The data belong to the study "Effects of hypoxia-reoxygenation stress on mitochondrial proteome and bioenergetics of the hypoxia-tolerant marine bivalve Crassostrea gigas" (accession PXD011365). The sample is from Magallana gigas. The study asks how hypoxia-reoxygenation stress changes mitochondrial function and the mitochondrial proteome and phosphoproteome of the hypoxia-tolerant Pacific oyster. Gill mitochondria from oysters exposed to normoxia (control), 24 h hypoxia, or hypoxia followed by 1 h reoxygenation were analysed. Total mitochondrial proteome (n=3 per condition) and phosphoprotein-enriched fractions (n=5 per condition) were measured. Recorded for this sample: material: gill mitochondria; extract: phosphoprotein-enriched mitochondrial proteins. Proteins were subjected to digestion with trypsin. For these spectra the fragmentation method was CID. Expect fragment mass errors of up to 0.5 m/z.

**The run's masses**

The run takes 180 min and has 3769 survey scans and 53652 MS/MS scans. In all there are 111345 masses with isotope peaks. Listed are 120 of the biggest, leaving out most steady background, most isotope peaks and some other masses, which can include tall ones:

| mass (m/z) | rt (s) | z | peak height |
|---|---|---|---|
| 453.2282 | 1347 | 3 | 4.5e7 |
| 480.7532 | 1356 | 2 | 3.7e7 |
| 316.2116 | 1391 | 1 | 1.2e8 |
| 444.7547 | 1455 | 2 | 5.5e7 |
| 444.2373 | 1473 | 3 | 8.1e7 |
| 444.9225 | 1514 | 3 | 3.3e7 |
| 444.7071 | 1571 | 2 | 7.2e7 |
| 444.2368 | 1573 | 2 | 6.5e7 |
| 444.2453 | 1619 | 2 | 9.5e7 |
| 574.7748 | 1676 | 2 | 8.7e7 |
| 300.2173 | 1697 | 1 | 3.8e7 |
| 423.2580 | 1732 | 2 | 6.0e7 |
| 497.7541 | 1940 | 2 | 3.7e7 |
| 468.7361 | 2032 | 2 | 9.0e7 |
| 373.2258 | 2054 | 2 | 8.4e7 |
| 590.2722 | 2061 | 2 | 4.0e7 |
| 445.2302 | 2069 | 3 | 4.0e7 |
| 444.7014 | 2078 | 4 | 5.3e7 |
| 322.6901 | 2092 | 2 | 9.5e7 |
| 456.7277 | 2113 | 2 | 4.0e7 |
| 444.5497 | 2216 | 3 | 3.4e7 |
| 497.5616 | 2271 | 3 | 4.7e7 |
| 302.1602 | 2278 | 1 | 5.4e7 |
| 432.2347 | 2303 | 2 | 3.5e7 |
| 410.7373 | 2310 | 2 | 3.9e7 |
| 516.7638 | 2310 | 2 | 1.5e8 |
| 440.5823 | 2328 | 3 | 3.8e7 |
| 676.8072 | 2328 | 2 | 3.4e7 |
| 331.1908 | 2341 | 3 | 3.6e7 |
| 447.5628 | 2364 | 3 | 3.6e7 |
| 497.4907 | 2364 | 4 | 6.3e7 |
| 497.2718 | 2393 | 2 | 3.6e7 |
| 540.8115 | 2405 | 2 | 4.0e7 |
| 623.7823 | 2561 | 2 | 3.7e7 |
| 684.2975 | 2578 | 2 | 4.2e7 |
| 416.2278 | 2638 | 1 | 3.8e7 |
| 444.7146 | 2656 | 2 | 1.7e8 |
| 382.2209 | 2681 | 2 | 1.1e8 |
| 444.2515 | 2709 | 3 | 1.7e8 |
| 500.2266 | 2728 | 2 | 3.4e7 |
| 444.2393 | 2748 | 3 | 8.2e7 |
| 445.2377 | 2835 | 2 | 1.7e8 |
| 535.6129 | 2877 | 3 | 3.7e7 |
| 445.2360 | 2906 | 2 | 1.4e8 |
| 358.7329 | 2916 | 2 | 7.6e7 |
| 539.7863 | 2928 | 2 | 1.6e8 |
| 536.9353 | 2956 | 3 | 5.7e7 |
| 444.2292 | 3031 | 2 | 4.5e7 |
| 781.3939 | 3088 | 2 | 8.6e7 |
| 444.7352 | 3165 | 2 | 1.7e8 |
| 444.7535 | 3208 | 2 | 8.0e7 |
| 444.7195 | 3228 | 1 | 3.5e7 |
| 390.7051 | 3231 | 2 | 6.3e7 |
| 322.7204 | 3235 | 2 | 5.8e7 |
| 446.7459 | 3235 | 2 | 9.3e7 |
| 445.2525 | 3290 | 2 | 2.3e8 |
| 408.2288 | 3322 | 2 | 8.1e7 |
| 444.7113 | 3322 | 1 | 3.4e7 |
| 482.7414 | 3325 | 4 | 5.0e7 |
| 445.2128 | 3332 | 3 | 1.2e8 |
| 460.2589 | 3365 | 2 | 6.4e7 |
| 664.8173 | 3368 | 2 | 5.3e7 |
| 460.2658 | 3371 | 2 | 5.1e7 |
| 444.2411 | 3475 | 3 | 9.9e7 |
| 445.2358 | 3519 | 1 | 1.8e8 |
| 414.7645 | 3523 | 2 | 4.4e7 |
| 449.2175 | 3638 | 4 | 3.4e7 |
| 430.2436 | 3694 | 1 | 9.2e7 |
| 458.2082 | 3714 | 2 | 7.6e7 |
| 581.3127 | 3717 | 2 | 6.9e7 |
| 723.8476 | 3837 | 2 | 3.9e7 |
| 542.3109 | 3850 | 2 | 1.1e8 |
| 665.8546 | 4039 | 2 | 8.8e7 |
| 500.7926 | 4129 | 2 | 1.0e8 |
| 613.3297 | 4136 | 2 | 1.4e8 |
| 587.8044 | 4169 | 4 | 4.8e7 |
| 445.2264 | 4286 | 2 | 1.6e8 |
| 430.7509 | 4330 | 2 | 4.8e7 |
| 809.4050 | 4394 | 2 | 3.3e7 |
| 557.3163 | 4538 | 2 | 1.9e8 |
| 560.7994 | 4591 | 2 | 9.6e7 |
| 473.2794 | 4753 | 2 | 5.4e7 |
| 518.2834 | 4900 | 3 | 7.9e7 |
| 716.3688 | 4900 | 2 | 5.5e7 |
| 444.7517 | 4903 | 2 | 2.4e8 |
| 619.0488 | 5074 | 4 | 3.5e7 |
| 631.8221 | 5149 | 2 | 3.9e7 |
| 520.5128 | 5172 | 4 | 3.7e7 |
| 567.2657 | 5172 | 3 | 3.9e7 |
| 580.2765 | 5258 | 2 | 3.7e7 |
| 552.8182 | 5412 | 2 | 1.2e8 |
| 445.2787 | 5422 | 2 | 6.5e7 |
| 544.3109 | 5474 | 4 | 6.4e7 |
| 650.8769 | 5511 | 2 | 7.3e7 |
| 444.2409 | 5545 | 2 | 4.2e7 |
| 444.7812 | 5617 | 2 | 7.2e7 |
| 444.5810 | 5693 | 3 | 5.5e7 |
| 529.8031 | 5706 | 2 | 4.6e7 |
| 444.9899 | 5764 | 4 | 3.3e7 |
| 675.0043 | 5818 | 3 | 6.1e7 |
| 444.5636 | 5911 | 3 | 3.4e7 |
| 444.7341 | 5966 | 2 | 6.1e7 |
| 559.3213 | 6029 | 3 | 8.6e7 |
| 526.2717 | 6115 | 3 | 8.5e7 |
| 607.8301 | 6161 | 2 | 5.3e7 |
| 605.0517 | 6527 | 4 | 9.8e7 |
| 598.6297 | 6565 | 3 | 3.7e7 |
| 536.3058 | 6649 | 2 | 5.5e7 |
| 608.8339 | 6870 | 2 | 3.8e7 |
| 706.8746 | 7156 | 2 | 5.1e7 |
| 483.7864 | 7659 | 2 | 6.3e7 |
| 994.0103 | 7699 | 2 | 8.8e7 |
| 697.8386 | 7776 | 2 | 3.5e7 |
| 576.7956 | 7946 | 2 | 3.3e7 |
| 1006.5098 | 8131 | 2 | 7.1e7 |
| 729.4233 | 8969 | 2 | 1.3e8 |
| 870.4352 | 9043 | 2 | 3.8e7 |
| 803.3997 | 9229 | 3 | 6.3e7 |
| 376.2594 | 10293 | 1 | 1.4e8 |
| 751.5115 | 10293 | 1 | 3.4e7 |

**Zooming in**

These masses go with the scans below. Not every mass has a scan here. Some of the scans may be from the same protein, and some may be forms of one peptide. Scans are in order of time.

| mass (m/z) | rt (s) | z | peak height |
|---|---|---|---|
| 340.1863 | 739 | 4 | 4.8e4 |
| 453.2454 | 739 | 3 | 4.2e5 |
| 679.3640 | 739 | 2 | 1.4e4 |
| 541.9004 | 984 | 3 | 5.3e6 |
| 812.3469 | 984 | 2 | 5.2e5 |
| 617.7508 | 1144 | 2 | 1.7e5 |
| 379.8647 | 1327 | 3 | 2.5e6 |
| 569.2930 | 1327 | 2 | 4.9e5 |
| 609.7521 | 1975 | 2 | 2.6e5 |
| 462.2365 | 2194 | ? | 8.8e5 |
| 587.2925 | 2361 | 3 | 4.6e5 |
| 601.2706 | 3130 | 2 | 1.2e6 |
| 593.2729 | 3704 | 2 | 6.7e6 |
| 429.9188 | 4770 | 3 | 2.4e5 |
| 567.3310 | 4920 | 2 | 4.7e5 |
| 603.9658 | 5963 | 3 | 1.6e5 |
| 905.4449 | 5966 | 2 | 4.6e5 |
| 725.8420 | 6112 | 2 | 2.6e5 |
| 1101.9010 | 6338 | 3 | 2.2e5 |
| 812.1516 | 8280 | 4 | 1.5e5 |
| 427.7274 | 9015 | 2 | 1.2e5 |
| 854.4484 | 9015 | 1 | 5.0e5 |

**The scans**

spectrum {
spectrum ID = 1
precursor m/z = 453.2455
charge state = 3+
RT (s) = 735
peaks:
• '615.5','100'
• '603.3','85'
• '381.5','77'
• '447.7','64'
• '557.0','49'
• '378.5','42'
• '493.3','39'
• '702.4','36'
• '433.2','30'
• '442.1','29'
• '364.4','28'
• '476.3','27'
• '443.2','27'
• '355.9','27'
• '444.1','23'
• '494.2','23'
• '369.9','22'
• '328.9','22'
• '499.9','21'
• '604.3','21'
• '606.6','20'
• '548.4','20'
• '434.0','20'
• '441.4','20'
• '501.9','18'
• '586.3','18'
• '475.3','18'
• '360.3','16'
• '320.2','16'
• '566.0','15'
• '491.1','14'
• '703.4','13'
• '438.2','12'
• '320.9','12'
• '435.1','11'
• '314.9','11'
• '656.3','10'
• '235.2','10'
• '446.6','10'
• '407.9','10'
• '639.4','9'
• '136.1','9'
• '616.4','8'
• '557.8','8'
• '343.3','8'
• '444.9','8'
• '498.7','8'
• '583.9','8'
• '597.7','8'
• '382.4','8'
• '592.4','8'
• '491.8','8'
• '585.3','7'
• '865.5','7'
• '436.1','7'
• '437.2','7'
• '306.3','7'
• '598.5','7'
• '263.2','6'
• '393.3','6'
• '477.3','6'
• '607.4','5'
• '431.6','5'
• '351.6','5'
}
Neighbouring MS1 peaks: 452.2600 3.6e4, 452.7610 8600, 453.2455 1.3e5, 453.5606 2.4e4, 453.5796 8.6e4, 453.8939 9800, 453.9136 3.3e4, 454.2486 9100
Explained peaks: Imm-Y at 136.1, b5++ at 328.9, y6++ at 351.6, y3 at 360.3, b6++ at 378.5, y7++ or b7-H2O++ at 433.2, parent-H2O+++ at 447.7, y4 at 475.3, b4-NH3 at 476.3, b4-NH3 13C at 477.3, b4 at 493.3, b8++ at 499.9, y8++ at 501.9, b9++ at 557.0, y9++ at 566.0, y5-H2O at 585.3, y5 at 603.3, y5 13C at 604.3, b10++ or y10-H2O++ at 606.6, y10++ at 615.5, b5 at 656.3, y6 at 702.4, y6 13C at 703.4
Rank 1: KVQHYVQDNVK
Confidence: near certain

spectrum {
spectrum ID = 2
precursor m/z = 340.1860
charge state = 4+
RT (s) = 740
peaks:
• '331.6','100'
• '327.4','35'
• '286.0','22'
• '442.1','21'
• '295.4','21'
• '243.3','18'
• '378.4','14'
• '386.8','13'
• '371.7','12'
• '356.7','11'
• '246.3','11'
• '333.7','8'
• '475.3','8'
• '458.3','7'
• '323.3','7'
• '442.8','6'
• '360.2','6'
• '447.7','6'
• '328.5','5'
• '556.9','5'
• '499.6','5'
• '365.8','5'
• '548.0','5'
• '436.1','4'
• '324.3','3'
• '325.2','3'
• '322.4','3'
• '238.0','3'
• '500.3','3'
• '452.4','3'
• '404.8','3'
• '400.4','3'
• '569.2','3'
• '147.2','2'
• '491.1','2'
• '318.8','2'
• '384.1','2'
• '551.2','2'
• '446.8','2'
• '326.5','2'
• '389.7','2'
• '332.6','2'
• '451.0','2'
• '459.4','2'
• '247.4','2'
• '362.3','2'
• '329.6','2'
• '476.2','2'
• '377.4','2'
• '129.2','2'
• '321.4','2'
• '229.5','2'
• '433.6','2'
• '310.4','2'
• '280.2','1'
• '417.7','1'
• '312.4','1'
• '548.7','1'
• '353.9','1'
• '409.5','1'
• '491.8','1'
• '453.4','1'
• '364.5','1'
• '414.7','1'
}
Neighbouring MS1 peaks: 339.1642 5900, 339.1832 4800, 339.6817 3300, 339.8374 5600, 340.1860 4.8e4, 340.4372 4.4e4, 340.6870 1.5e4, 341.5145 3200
Explained peaks: y1 at 147.2, y2 at 246.3, b7+++ at 295.4, b8+++ at 333.7, y3 at 360.2, b9+++ or y9-H2O+++ at 371.7, b6++ at 378.4, b7++ at 442.1
Rank 1: KVQHYVQDNVK
Confidence: near certain

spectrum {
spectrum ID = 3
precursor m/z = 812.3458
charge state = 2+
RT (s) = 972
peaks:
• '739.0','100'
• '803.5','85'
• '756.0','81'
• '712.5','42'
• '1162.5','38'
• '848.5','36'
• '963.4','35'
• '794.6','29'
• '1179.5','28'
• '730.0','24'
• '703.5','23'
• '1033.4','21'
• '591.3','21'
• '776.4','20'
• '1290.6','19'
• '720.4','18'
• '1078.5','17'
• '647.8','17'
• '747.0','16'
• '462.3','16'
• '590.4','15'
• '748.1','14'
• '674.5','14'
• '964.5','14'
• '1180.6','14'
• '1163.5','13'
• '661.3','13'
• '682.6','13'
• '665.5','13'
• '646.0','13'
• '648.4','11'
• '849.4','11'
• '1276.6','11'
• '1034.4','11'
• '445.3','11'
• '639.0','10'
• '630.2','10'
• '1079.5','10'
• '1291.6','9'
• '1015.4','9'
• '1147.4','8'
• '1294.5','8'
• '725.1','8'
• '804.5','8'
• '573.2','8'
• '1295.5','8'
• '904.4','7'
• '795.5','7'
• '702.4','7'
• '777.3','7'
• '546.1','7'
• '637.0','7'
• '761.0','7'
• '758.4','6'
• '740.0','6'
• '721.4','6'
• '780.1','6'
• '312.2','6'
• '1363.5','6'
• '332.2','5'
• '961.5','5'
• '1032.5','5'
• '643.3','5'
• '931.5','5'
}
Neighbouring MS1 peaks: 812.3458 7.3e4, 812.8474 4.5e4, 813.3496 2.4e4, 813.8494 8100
Explained peaks: b3-H2O at 312.2, b4 at 445.3, y4 at 462.3, b5 at 546.1, y10++ at 590.4, y5 at 591.3, b6-H2O at 643.3, b11++ at 646.0, y11++ at 647.8, b6 at 661.3, b12++ at 674.5, y6-H2O at 702.4, y12++ at 712.5, y6 at 720.4, y6 13C at 721.4, b13++ at 739.0, y13-H2O++ at 747.0, y13++ at 756.0, b7-H2O at 758.4, b7 at 776.4, b7 13C at 777.3, parent-H2O++ at 803.5, y7 at 848.5, y7 13C at 849.4, b8 at 904.4, y8 at 963.4, y8 13C at 964.5, b9-H2O at 1015.4, b9 at 1033.4, b9 13C at 1034.4, y9 at 1078.5, y9 13C at 1079.5, b10 at 1162.5, b10 13C at 1163.5, y10 at 1179.5, y10 13C at 1180.6, y11-H2O at 1276.6, b11 at 1290.6, b11 13C at 1291.6, y11 at 1294.5, y11 13C at 1295.5
Rank 1: ISEDTDDKEEKGEE
Confidence: near certain

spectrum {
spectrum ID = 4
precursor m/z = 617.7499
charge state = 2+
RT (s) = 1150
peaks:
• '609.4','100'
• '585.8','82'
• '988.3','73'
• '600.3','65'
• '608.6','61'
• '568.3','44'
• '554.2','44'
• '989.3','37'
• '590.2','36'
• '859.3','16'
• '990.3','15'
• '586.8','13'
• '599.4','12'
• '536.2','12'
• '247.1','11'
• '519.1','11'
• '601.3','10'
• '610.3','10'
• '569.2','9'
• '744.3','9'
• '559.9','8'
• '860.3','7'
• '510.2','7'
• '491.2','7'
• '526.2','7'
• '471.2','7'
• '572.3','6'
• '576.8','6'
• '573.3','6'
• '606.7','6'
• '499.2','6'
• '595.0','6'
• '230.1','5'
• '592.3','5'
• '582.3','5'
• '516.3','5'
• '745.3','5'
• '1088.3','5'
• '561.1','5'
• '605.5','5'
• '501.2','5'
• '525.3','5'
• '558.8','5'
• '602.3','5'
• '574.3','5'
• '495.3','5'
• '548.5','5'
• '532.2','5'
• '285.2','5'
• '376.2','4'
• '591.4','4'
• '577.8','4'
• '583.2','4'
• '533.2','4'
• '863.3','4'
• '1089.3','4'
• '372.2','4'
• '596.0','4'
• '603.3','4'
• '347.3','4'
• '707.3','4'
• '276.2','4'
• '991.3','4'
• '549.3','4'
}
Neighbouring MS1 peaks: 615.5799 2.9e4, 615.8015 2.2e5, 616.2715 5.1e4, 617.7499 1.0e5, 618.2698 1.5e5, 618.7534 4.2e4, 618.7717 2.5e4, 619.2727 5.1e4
Explained peaks: b2 at 247.1, y2 at 276.2, b3 at 376.2, b4 at 491.2, y4 at 510.2, y9++ at 568.3, parent-H2O++ at 608.6, y6 at 744.3, y6 13C at 745.3, y7 at 859.3, y8 at 988.3, y8 13C at 989.3, b9 at 1088.3, b9 13C at 1089.3
Rank 1: VM[+15.9949]EDSM[+15.9949]YAEK
Confidence: near certain

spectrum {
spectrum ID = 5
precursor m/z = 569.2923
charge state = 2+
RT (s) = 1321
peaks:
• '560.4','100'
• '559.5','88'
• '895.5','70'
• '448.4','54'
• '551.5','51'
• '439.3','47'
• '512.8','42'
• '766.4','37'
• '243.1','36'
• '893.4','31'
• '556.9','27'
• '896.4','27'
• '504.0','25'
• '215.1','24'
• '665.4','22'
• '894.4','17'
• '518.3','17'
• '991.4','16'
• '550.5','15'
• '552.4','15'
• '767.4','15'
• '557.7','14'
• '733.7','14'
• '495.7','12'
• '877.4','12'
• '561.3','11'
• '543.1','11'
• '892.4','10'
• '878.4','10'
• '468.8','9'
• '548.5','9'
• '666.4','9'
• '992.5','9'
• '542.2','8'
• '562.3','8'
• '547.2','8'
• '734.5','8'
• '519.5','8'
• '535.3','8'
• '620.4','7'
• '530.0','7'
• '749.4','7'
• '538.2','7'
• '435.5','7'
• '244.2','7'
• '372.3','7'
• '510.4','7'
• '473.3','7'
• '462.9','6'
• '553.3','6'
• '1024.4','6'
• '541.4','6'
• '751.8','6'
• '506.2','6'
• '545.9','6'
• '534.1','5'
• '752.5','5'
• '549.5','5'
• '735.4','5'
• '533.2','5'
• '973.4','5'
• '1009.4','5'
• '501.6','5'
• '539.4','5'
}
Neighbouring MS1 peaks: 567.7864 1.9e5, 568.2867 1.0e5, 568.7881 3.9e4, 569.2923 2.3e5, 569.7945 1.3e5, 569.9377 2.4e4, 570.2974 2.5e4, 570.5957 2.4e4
Explained peaks: a2 at 215.1, b2 at 243.1, b3 at 372.3, y7-H2O++ at 439.3, y7++ at 448.4, b4 at 473.3, y8++ at 512.8, y4 at 518.3, y4 13C at 519.5, parent-H2O++ at 560.4, b5 at 620.4, y5 at 665.4, y5 13C at 666.4, y6-NH3 at 749.4, y6 at 766.4, y6 13C at 767.4, y7-H2O at 877.4, y7 at 895.5, y7 13C at 896.4, b8-H2O at 973.4, b8 at 991.4, b8 13C at 992.5, y8 at 1024.4
Rank 1: LEETFNKEK
Confidence: near certain

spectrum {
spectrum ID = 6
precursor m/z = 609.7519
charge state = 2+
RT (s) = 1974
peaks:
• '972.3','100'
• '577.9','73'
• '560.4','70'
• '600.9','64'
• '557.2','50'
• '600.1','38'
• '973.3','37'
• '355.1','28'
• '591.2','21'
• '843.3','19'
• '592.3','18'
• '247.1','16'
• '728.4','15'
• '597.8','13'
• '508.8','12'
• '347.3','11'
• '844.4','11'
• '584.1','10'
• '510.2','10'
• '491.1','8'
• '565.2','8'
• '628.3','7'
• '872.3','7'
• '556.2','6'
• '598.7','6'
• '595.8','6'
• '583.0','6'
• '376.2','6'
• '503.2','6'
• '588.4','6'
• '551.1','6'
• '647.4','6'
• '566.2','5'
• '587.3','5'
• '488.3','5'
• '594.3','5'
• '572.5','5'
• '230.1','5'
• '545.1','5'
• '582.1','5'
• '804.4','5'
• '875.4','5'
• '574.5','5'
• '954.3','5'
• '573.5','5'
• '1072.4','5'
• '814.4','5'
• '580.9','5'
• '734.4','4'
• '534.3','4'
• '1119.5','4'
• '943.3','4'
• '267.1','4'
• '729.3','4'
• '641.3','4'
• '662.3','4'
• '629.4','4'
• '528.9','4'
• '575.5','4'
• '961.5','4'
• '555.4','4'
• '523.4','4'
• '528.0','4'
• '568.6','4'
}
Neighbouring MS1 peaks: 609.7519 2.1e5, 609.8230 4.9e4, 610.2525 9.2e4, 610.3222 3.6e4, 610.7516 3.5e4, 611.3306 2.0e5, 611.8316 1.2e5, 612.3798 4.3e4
Compared with scan 4, the neutral mass is about 16.00 Da lighter. Shared peaks include scan 4's b2, b3, b4 and y4. Moved by the same mass, divided by the ion's charge: that scan's b9 to 1072.4, y6 to 728.4, y7 to 843.3, y8 to 972.3, y9++ to 560.4.
Explained peaks: b2 at 247.1, y3 at 347.3, b3 at 376.2, b4 at 491.1, y4 at 510.2, y9++ at 560.4, parent-H2O++ at 600.9, y5 at 641.3, y6 at 728.4, y6 13C at 729.3, y7 at 843.3, y7 13C at 844.4, b7 at 872.3, b8 at 943.3, y8-H2O at 954.3, y8 at 972.3, y8 13C at 973.3, b9 at 1072.4, y9 at 1119.5
Rank 1: VM[+15.9949]EDSMYAEK
Confidence: near certain

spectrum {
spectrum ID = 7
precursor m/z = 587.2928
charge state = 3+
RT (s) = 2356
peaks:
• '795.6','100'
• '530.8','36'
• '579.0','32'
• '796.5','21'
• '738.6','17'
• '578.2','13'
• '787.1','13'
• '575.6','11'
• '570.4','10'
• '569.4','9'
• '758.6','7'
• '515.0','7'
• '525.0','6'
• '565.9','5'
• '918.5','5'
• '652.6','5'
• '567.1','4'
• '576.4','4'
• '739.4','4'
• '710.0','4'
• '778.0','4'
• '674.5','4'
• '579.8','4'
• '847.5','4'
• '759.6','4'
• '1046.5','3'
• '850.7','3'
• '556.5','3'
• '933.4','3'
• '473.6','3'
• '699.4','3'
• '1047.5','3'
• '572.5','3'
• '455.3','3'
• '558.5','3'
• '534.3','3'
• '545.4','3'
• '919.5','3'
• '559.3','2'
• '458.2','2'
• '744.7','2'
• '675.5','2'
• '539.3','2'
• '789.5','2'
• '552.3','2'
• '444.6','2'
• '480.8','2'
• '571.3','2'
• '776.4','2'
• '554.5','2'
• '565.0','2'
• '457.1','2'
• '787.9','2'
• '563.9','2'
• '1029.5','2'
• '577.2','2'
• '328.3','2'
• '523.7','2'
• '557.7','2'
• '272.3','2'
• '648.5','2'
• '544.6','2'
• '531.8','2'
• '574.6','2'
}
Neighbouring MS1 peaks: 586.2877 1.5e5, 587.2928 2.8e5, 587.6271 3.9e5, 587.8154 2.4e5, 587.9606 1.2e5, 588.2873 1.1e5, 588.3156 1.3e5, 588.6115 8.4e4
Explained peaks: y4 at 458.2, y15+++ at 530.8, y13++ at 710.0, y14++ at 738.6, y15++ at 795.6
Rank 1: AVNGDC[+71.0371]TTTIVVGHSSK
Confidence: very likely

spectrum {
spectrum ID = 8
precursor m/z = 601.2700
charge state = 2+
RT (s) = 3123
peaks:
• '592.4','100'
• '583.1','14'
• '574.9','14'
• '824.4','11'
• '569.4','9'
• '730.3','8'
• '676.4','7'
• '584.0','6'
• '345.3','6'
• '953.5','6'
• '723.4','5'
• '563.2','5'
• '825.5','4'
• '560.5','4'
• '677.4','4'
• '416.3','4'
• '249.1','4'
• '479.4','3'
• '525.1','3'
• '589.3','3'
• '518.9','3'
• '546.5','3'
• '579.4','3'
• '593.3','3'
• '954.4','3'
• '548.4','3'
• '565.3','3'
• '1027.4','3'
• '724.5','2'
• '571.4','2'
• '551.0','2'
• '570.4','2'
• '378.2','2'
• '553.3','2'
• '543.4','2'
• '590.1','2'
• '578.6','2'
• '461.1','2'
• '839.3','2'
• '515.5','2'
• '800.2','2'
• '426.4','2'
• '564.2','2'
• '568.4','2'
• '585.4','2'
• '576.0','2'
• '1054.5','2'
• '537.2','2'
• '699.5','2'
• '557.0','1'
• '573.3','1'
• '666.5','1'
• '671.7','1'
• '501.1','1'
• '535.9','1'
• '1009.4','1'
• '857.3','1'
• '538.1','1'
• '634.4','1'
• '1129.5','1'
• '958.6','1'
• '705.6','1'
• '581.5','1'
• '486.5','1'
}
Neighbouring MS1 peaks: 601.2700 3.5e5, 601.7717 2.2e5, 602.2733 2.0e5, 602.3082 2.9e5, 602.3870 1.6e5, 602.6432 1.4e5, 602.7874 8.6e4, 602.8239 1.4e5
Explained peaks: b2 at 249.1, y3 at 345.3, b3 at 378.2, y4 at 416.3, parent-H2O++ at 592.4, y6 at 723.4, y6 13C at 724.5, y7 at 824.4, y7 13C at 825.5, y8 at 953.5, y8 13C at 954.4, b9 at 1027.4
Rank 1: M[+15.9949]TETC[+57.0215]FAGIR
Confidence: near certain

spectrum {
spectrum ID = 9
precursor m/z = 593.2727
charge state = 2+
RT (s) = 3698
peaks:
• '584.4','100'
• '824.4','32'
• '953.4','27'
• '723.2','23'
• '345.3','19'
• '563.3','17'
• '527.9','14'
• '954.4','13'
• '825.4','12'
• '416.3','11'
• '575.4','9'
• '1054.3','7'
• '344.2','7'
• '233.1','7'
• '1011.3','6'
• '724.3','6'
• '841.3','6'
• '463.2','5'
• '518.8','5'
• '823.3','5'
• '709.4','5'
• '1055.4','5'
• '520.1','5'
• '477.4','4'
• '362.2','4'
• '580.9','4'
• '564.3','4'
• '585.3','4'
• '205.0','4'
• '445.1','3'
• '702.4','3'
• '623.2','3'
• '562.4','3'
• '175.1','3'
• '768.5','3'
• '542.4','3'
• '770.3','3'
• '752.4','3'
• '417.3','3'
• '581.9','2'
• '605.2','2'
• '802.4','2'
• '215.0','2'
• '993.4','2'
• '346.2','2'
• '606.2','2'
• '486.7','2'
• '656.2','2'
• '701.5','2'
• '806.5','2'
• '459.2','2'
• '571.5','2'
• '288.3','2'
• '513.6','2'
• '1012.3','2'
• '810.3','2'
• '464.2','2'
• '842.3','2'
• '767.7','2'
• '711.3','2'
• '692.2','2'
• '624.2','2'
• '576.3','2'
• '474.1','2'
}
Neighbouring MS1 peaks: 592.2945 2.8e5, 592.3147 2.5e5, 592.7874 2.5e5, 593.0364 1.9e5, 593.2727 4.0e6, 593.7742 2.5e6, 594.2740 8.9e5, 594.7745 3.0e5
Relative to scan 8, the neutral mass is about 15.99 Da lighter. Recurring here: scan 8's y3, y4, y6, y7 and y8. Shifted by that mass: that scan's b2 to 233.1, b9 to 1011.3.
Explained peaks: y1 at 175.1, a2 at 205.0, b2-H2O at 215.0, b2 at 233.1, b3-H2O at 344.2, y3 at 345.3, y4 at 416.3, y4 13C at 417.3, b4-H2O at 445.1, b4 at 463.2, b4 13C at 464.2, y9++ at 527.9, y5 at 563.3, y5 13C at 564.3, parent-H2O++ at 584.4, b5-H2O at 605.2, b5 at 623.2, b5 13C at 624.2, y6 at 723.2, y6 13C at 724.3, b6-H2O at 752.4, b6 at 770.3, b7-H2O at 823.3, y7 at 824.4, y7 13C at 825.4, b7 at 841.3, b7 13C at 842.3, y8 at 953.4, y8 13C at 954.4, b9-H2O at 993.4, b9 at 1011.3, b9 13C at 1012.3
Rank 1: MTETC[+57.0215]FAGIR
Confidence: near certain

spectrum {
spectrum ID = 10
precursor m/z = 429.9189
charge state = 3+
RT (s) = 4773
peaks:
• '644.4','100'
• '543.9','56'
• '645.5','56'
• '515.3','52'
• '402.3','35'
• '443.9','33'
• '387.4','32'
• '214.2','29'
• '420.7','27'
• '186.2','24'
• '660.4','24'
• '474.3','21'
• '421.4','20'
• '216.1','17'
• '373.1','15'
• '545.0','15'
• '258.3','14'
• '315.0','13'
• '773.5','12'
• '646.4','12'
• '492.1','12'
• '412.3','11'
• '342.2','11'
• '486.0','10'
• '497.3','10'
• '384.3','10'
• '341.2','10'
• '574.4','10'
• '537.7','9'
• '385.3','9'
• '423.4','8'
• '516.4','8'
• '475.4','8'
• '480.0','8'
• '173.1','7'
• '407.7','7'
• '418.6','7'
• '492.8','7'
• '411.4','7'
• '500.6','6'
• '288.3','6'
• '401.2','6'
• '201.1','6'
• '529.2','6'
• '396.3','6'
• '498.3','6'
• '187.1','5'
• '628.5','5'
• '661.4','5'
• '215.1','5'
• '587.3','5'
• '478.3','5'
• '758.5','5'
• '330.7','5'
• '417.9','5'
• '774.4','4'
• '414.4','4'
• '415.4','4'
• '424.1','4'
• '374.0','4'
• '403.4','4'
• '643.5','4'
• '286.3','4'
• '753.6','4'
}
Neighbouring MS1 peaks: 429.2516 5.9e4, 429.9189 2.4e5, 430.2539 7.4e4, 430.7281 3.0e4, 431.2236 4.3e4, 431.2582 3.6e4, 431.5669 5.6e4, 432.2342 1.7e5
Explained peaks: y4++ at 258.3, y2 at 288.3, y5++ at 315.0, b6++ at 330.7, b3 at 341.2, y3-H2O at 384.3, b7++ at 387.4, y6++ at 396.3, y3 at 402.3, y3 13C at 403.4, b8++ at 443.9, y8++ at 474.3, b5 at 497.3, y4 at 515.3, y4 13C at 516.4, y5 at 628.5, b6 at 660.4, b6 13C at 661.4, b7 at 773.5, b7 13C at 774.4
Rank 1: KPDGVYILNLR
Confidence: near certain

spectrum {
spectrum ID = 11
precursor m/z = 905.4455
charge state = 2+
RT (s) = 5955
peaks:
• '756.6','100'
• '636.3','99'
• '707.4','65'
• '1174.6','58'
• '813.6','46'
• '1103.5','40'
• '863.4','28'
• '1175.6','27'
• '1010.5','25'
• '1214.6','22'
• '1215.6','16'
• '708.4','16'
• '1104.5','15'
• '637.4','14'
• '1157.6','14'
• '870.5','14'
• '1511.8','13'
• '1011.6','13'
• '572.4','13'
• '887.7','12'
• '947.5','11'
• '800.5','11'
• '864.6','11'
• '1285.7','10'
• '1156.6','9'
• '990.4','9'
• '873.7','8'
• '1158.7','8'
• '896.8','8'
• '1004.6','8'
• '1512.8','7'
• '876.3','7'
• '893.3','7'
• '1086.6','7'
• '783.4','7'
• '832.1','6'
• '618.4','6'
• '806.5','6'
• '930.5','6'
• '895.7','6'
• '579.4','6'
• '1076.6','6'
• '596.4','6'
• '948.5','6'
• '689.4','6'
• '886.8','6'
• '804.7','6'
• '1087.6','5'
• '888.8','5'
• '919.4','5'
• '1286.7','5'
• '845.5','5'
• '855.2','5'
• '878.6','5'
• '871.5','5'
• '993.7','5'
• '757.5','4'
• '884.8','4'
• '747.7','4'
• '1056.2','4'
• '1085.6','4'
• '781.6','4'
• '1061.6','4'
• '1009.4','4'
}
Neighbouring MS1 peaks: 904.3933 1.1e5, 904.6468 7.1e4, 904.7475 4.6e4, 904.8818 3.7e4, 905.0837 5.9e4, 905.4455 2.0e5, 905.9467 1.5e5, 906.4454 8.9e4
Explained peaks: b6 at 596.4, y6-H2O at 618.4, y6 at 636.3, y6 13C at 637.4, y7-H2O at 689.4, y7 at 707.4, y7 13C at 708.4, y15++ at 756.6, b8-NH3 at 783.4, b8 at 800.5, y8 at 806.5, y16++ at 813.6, y9-H2O at 845.5, y9 at 863.4, y9 13C at 864.6, b9-NH3 at 930.5, b9 at 947.5, b9 13C at 948.5, b10 at 1004.6, y10 at 1010.5, y10 13C at 1011.6, b11-H2O at 1085.6, b11-NH3 at 1086.6, b11-NH3 13C at 1087.6, b11 at 1103.5, b11 13C at 1104.5, b12-H2O at 1156.6, y11 at 1157.6, y11 13C at 1158.7, b12 at 1174.6, b12 13C at 1175.6, y12 at 1214.6, y12 13C at 1215.6, y13 at 1285.7, y13 13C at 1286.7, y15 at 1511.8, y15 13C at 1512.8
Rank 1: AINPEAGFFGVAPGTSM[+15.9949]K
Confidence: near certain

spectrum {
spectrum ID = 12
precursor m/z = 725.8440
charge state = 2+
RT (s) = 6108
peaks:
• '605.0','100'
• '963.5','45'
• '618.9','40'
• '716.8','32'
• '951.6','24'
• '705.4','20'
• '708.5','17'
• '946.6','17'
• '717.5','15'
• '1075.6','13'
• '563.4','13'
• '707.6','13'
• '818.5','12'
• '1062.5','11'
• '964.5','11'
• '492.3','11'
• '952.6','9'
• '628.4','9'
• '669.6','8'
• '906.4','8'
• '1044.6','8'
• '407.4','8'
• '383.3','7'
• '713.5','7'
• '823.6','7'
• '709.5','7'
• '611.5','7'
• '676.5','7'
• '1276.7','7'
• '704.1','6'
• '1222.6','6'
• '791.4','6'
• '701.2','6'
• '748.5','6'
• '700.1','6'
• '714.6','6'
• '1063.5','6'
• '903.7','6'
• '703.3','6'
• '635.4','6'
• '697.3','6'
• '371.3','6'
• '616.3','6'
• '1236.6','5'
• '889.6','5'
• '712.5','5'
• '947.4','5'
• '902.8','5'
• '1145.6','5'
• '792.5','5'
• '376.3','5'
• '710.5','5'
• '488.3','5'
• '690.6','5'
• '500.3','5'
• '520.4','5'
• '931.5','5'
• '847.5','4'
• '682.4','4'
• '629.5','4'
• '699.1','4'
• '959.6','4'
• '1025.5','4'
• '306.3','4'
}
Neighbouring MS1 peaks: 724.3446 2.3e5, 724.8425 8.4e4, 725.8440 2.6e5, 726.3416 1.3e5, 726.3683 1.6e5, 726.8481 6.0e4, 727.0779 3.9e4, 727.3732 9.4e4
Explained peaks: y2 at 306.3, b3-H2O at 371.3, b4 at 488.3, y3 at 492.3, y4 at 563.4, y10++ at 618.9, y11++ at 669.6, y5 at 676.5, parent-H2O++ at 716.8, y6 at 791.4, y7 at 906.4, a9 at 931.5, b9 at 959.6, y8 at 963.5, y8 13C at 964.5, y9-H2O at 1044.6, y9 at 1062.5, y9 13C at 1063.5, b10 at 1145.6, y10 at 1236.6, b11 at 1276.7
Rank 1: ITC[+71.0371]VGDDIAWMR
Confidence: very likely

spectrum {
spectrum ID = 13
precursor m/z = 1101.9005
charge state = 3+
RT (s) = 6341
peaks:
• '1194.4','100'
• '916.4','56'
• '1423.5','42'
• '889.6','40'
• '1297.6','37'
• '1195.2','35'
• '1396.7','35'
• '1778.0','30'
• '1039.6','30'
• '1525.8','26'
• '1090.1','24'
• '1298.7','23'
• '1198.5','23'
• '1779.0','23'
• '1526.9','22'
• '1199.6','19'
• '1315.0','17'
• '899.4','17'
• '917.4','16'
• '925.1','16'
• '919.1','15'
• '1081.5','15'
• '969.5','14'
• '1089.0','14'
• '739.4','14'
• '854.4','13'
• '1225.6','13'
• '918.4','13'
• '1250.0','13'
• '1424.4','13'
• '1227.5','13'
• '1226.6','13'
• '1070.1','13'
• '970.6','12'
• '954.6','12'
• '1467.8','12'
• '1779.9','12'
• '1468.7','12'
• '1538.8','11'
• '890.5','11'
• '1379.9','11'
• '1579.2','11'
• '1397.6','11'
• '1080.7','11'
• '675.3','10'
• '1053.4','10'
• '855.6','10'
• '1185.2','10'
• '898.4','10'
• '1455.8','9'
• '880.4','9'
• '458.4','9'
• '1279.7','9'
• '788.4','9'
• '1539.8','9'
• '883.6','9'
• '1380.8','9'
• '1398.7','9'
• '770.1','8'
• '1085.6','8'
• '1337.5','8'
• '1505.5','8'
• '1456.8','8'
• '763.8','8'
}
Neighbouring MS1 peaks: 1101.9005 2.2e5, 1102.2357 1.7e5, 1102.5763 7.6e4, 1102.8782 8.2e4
Explained peaks: b6 at 675.3, y7 at 739.4, y15++ at 770.1, b7 at 788.4, y8 at 854.4, y18-H2O++ at 880.4, b18++ at 883.6, y18++ at 889.6, b8-H2O at 899.4, y19-H2O++ or y19-NH3++ at 916.4, b19++ at 919.1, y19++ at 925.1, b20++ at 954.6, y9 at 969.5, y22++ at 1039.6, y23++ at 1089.0, y25-H2O++ at 1185.2, y25++ at 1194.4, y11 at 1198.5, y11 13C at 1199.6, b25++ at 1225.6, y12 at 1297.6, y12 13C at 1298.7, y28++ at 1379.9, y13 at 1396.7, y13 13C at 1397.6, y29++ at 1423.5, b14 at 1455.8, b14 13C at 1456.8, y14 at 1467.8, y14 13C at 1468.7, y15 at 1538.8, y15 13C at 1539.8, b32++ or y32-H2O++ at 1579.2, y18 at 1778.0, y18 13C at 1779.0
Rank 1: KTDNSELQ[+0.9840]PLVSAAAPAAAAVVTQDDHGSPTIK
Confidence: toss-up
Other possibilities: KTDNSELQPLVSAAAPAAAAVVTQDDHGSPTIK with an M+1 precursor [toss-up]
The extra dalton could be deamidation or an isotope peak.

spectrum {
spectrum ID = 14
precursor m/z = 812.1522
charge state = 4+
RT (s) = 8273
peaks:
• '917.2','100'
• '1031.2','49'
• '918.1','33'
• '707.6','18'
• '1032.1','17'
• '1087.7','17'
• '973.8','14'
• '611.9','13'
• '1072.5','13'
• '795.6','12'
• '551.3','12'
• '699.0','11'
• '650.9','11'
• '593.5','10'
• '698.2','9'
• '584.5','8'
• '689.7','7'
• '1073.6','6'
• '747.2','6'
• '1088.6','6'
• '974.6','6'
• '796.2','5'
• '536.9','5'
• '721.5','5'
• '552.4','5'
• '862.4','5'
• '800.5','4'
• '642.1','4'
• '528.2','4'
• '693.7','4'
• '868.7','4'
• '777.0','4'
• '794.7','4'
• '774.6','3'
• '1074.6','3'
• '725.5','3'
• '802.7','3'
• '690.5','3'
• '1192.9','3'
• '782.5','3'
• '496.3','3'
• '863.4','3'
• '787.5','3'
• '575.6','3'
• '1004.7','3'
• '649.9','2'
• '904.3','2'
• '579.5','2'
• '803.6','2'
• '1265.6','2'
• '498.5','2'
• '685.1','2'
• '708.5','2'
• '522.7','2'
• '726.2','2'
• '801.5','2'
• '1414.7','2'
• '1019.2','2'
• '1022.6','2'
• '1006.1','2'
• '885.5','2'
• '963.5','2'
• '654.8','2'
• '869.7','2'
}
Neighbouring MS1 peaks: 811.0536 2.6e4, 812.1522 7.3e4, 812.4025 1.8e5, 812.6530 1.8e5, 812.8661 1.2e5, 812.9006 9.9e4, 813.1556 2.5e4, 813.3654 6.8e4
Explained peaks: b11-H2O++ at 584.5, b11++ at 593.5, y16+++ at 611.9, b6 at 642.1, b12++ at 650.9, b13++ at 707.6, y7 at 782.5, y21+++ at 795.6, b8 at 862.4, b8 13C at 863.4, y16++ at 917.2, y17++ at 973.8, y18++ at 1031.2, b10 at 1072.5, b10 13C at 1073.6, y19++ at 1087.7, y21++ at 1192.9
Rank 1: SHDNTSYGPLIDLPDFSYLDGRPAPLTQR
Confidence: very likely

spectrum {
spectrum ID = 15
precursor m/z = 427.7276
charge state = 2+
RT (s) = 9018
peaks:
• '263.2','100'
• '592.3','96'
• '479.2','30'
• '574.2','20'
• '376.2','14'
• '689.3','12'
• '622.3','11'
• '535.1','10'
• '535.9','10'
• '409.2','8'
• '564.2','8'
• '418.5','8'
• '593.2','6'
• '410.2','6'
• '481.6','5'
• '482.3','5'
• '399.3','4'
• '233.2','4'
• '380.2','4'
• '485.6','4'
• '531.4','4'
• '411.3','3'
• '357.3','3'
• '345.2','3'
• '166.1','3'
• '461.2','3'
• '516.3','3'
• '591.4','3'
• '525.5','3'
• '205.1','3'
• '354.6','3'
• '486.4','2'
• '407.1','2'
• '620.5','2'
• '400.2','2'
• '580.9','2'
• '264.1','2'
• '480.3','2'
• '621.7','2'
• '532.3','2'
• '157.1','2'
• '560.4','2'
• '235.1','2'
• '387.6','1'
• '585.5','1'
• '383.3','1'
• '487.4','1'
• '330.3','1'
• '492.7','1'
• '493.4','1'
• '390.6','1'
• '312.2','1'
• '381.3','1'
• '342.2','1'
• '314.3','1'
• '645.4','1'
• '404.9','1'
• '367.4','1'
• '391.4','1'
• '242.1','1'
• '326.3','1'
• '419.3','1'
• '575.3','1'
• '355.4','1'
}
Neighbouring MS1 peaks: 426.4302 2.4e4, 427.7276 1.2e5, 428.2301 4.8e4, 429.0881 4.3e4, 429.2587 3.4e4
Explained peaks: y1 at 166.1, a2 at 205.1, b2 at 233.2, y2 at 263.2, y3 at 376.2, b3 at 380.2, b3 13C at 381.3, b4-H2O at 461.2, b4 at 479.2, b4 13C at 480.3, b5-H2O at 574.2, b5-H2O 13C at 575.3, b5 at 592.3, b5 13C at 593.2, y5 at 622.3, b6 at 689.3
Rank 1: TMFVIPF
Confidence: very likely

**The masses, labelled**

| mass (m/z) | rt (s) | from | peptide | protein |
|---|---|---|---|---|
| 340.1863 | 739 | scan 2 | KVQHYVQDNVK | phosphoenolpyruvate carboxykinase (GTP) (K1Q760) |
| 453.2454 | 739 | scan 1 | KVQHYVQDNVK | phosphoenolpyruvate carboxykinase (GTP) (K1Q760) |
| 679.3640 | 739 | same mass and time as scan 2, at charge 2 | KVQHYVQDNVK | phosphoenolpyruvate carboxykinase (GTP) (K1Q760) |
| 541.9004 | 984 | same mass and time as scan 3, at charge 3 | ISEDTDDKEEKGEE | Uncharacterized protein (A0A8W8M1D6) |
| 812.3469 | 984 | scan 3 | ISEDTDDKEEKGEE | Uncharacterized protein (A0A8W8M1D6) |
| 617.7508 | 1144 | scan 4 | VM[+15.9949]EDSM[+15.9949]YAEK | Uncharacterized protein (A0A8W8M1D6) |
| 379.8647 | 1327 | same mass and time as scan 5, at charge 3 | LEETFNKEK | Uncharacterized protein (A0A8W8M1D6) |
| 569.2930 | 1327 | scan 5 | LEETFNKEK | Uncharacterized protein (A0A8W8M1D6) |
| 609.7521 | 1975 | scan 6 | VM[+15.9949]EDSMYAEK | Uncharacterized protein (A0A8W8M1D6) |
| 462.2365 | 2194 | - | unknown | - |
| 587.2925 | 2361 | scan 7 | AVNGDC[+71.0371]TTTIVVGHSSK | Uncharacterized protein (A0A8W8M1D6) |
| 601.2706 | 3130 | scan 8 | M[+15.9949]TETC[+57.0215]FAGIR | Uncharacterized protein (A0A8W8M1D6) |
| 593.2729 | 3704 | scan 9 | MTETC[+57.0215]FAGIR | Uncharacterized protein (A0A8W8M1D6) |
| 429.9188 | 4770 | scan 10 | KPDGVYILNLR | Small ribosomal subunit protein uS2 (K1R4D4) |
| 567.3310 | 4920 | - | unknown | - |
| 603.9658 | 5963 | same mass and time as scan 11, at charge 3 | AINPEAGFFGVAPGTSM[+15.9949]K | phosphoenolpyruvate carboxykinase (GTP) (K1Q760) |
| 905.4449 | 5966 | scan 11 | AINPEAGFFGVAPGTSM[+15.9949]K | phosphoenolpyruvate carboxykinase (GTP) (K1Q760) |
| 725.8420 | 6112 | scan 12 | ITC[+71.0371]VGDDIAWMR | phosphoenolpyruvate carboxykinase (GTP) (K1Q760) |
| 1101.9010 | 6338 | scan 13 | KTDNSELQ[+0.9840]PLVSAAAPAAAAVVTQDDHGSPTIK (uncertain) | Uncharacterized protein (A0A8W8M1D6) |
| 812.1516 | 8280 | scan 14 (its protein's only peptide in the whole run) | SHDNTSYGPLIDLPDFSYLDGRPAPLTQR | Large ribosomal subunit protein mL52 (A0A8W8K9H4) (rests on one peptide) |
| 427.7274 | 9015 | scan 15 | TMFVIPF | phosphoenolpyruvate carboxykinase (GTP) (K1Q760) |
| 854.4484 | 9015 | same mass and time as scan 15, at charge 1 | TMFVIPF | phosphoenolpyruvate carboxykinase (GTP) (K1Q760) |

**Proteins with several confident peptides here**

- Scans 1, 2, 11, 12 and 15: 4 peptides of phosphoenolpyruvate carboxykinase (GTP) (CGI_10014915, K1Q760, Magallana gigas). These scans cover residues 59-69, 172-178, 339-350 and 359-376 of its 658 residues.
- Scans 3, 4, 5, 6, 7, 8, 9 and 13: 6 peptides of Uncharacterized protein (A0A8W8M1D6, Magallana gigas). These scans cover residues 357-373, 412-421, 426-435, 530-538 and 557-603 of its 603 residues.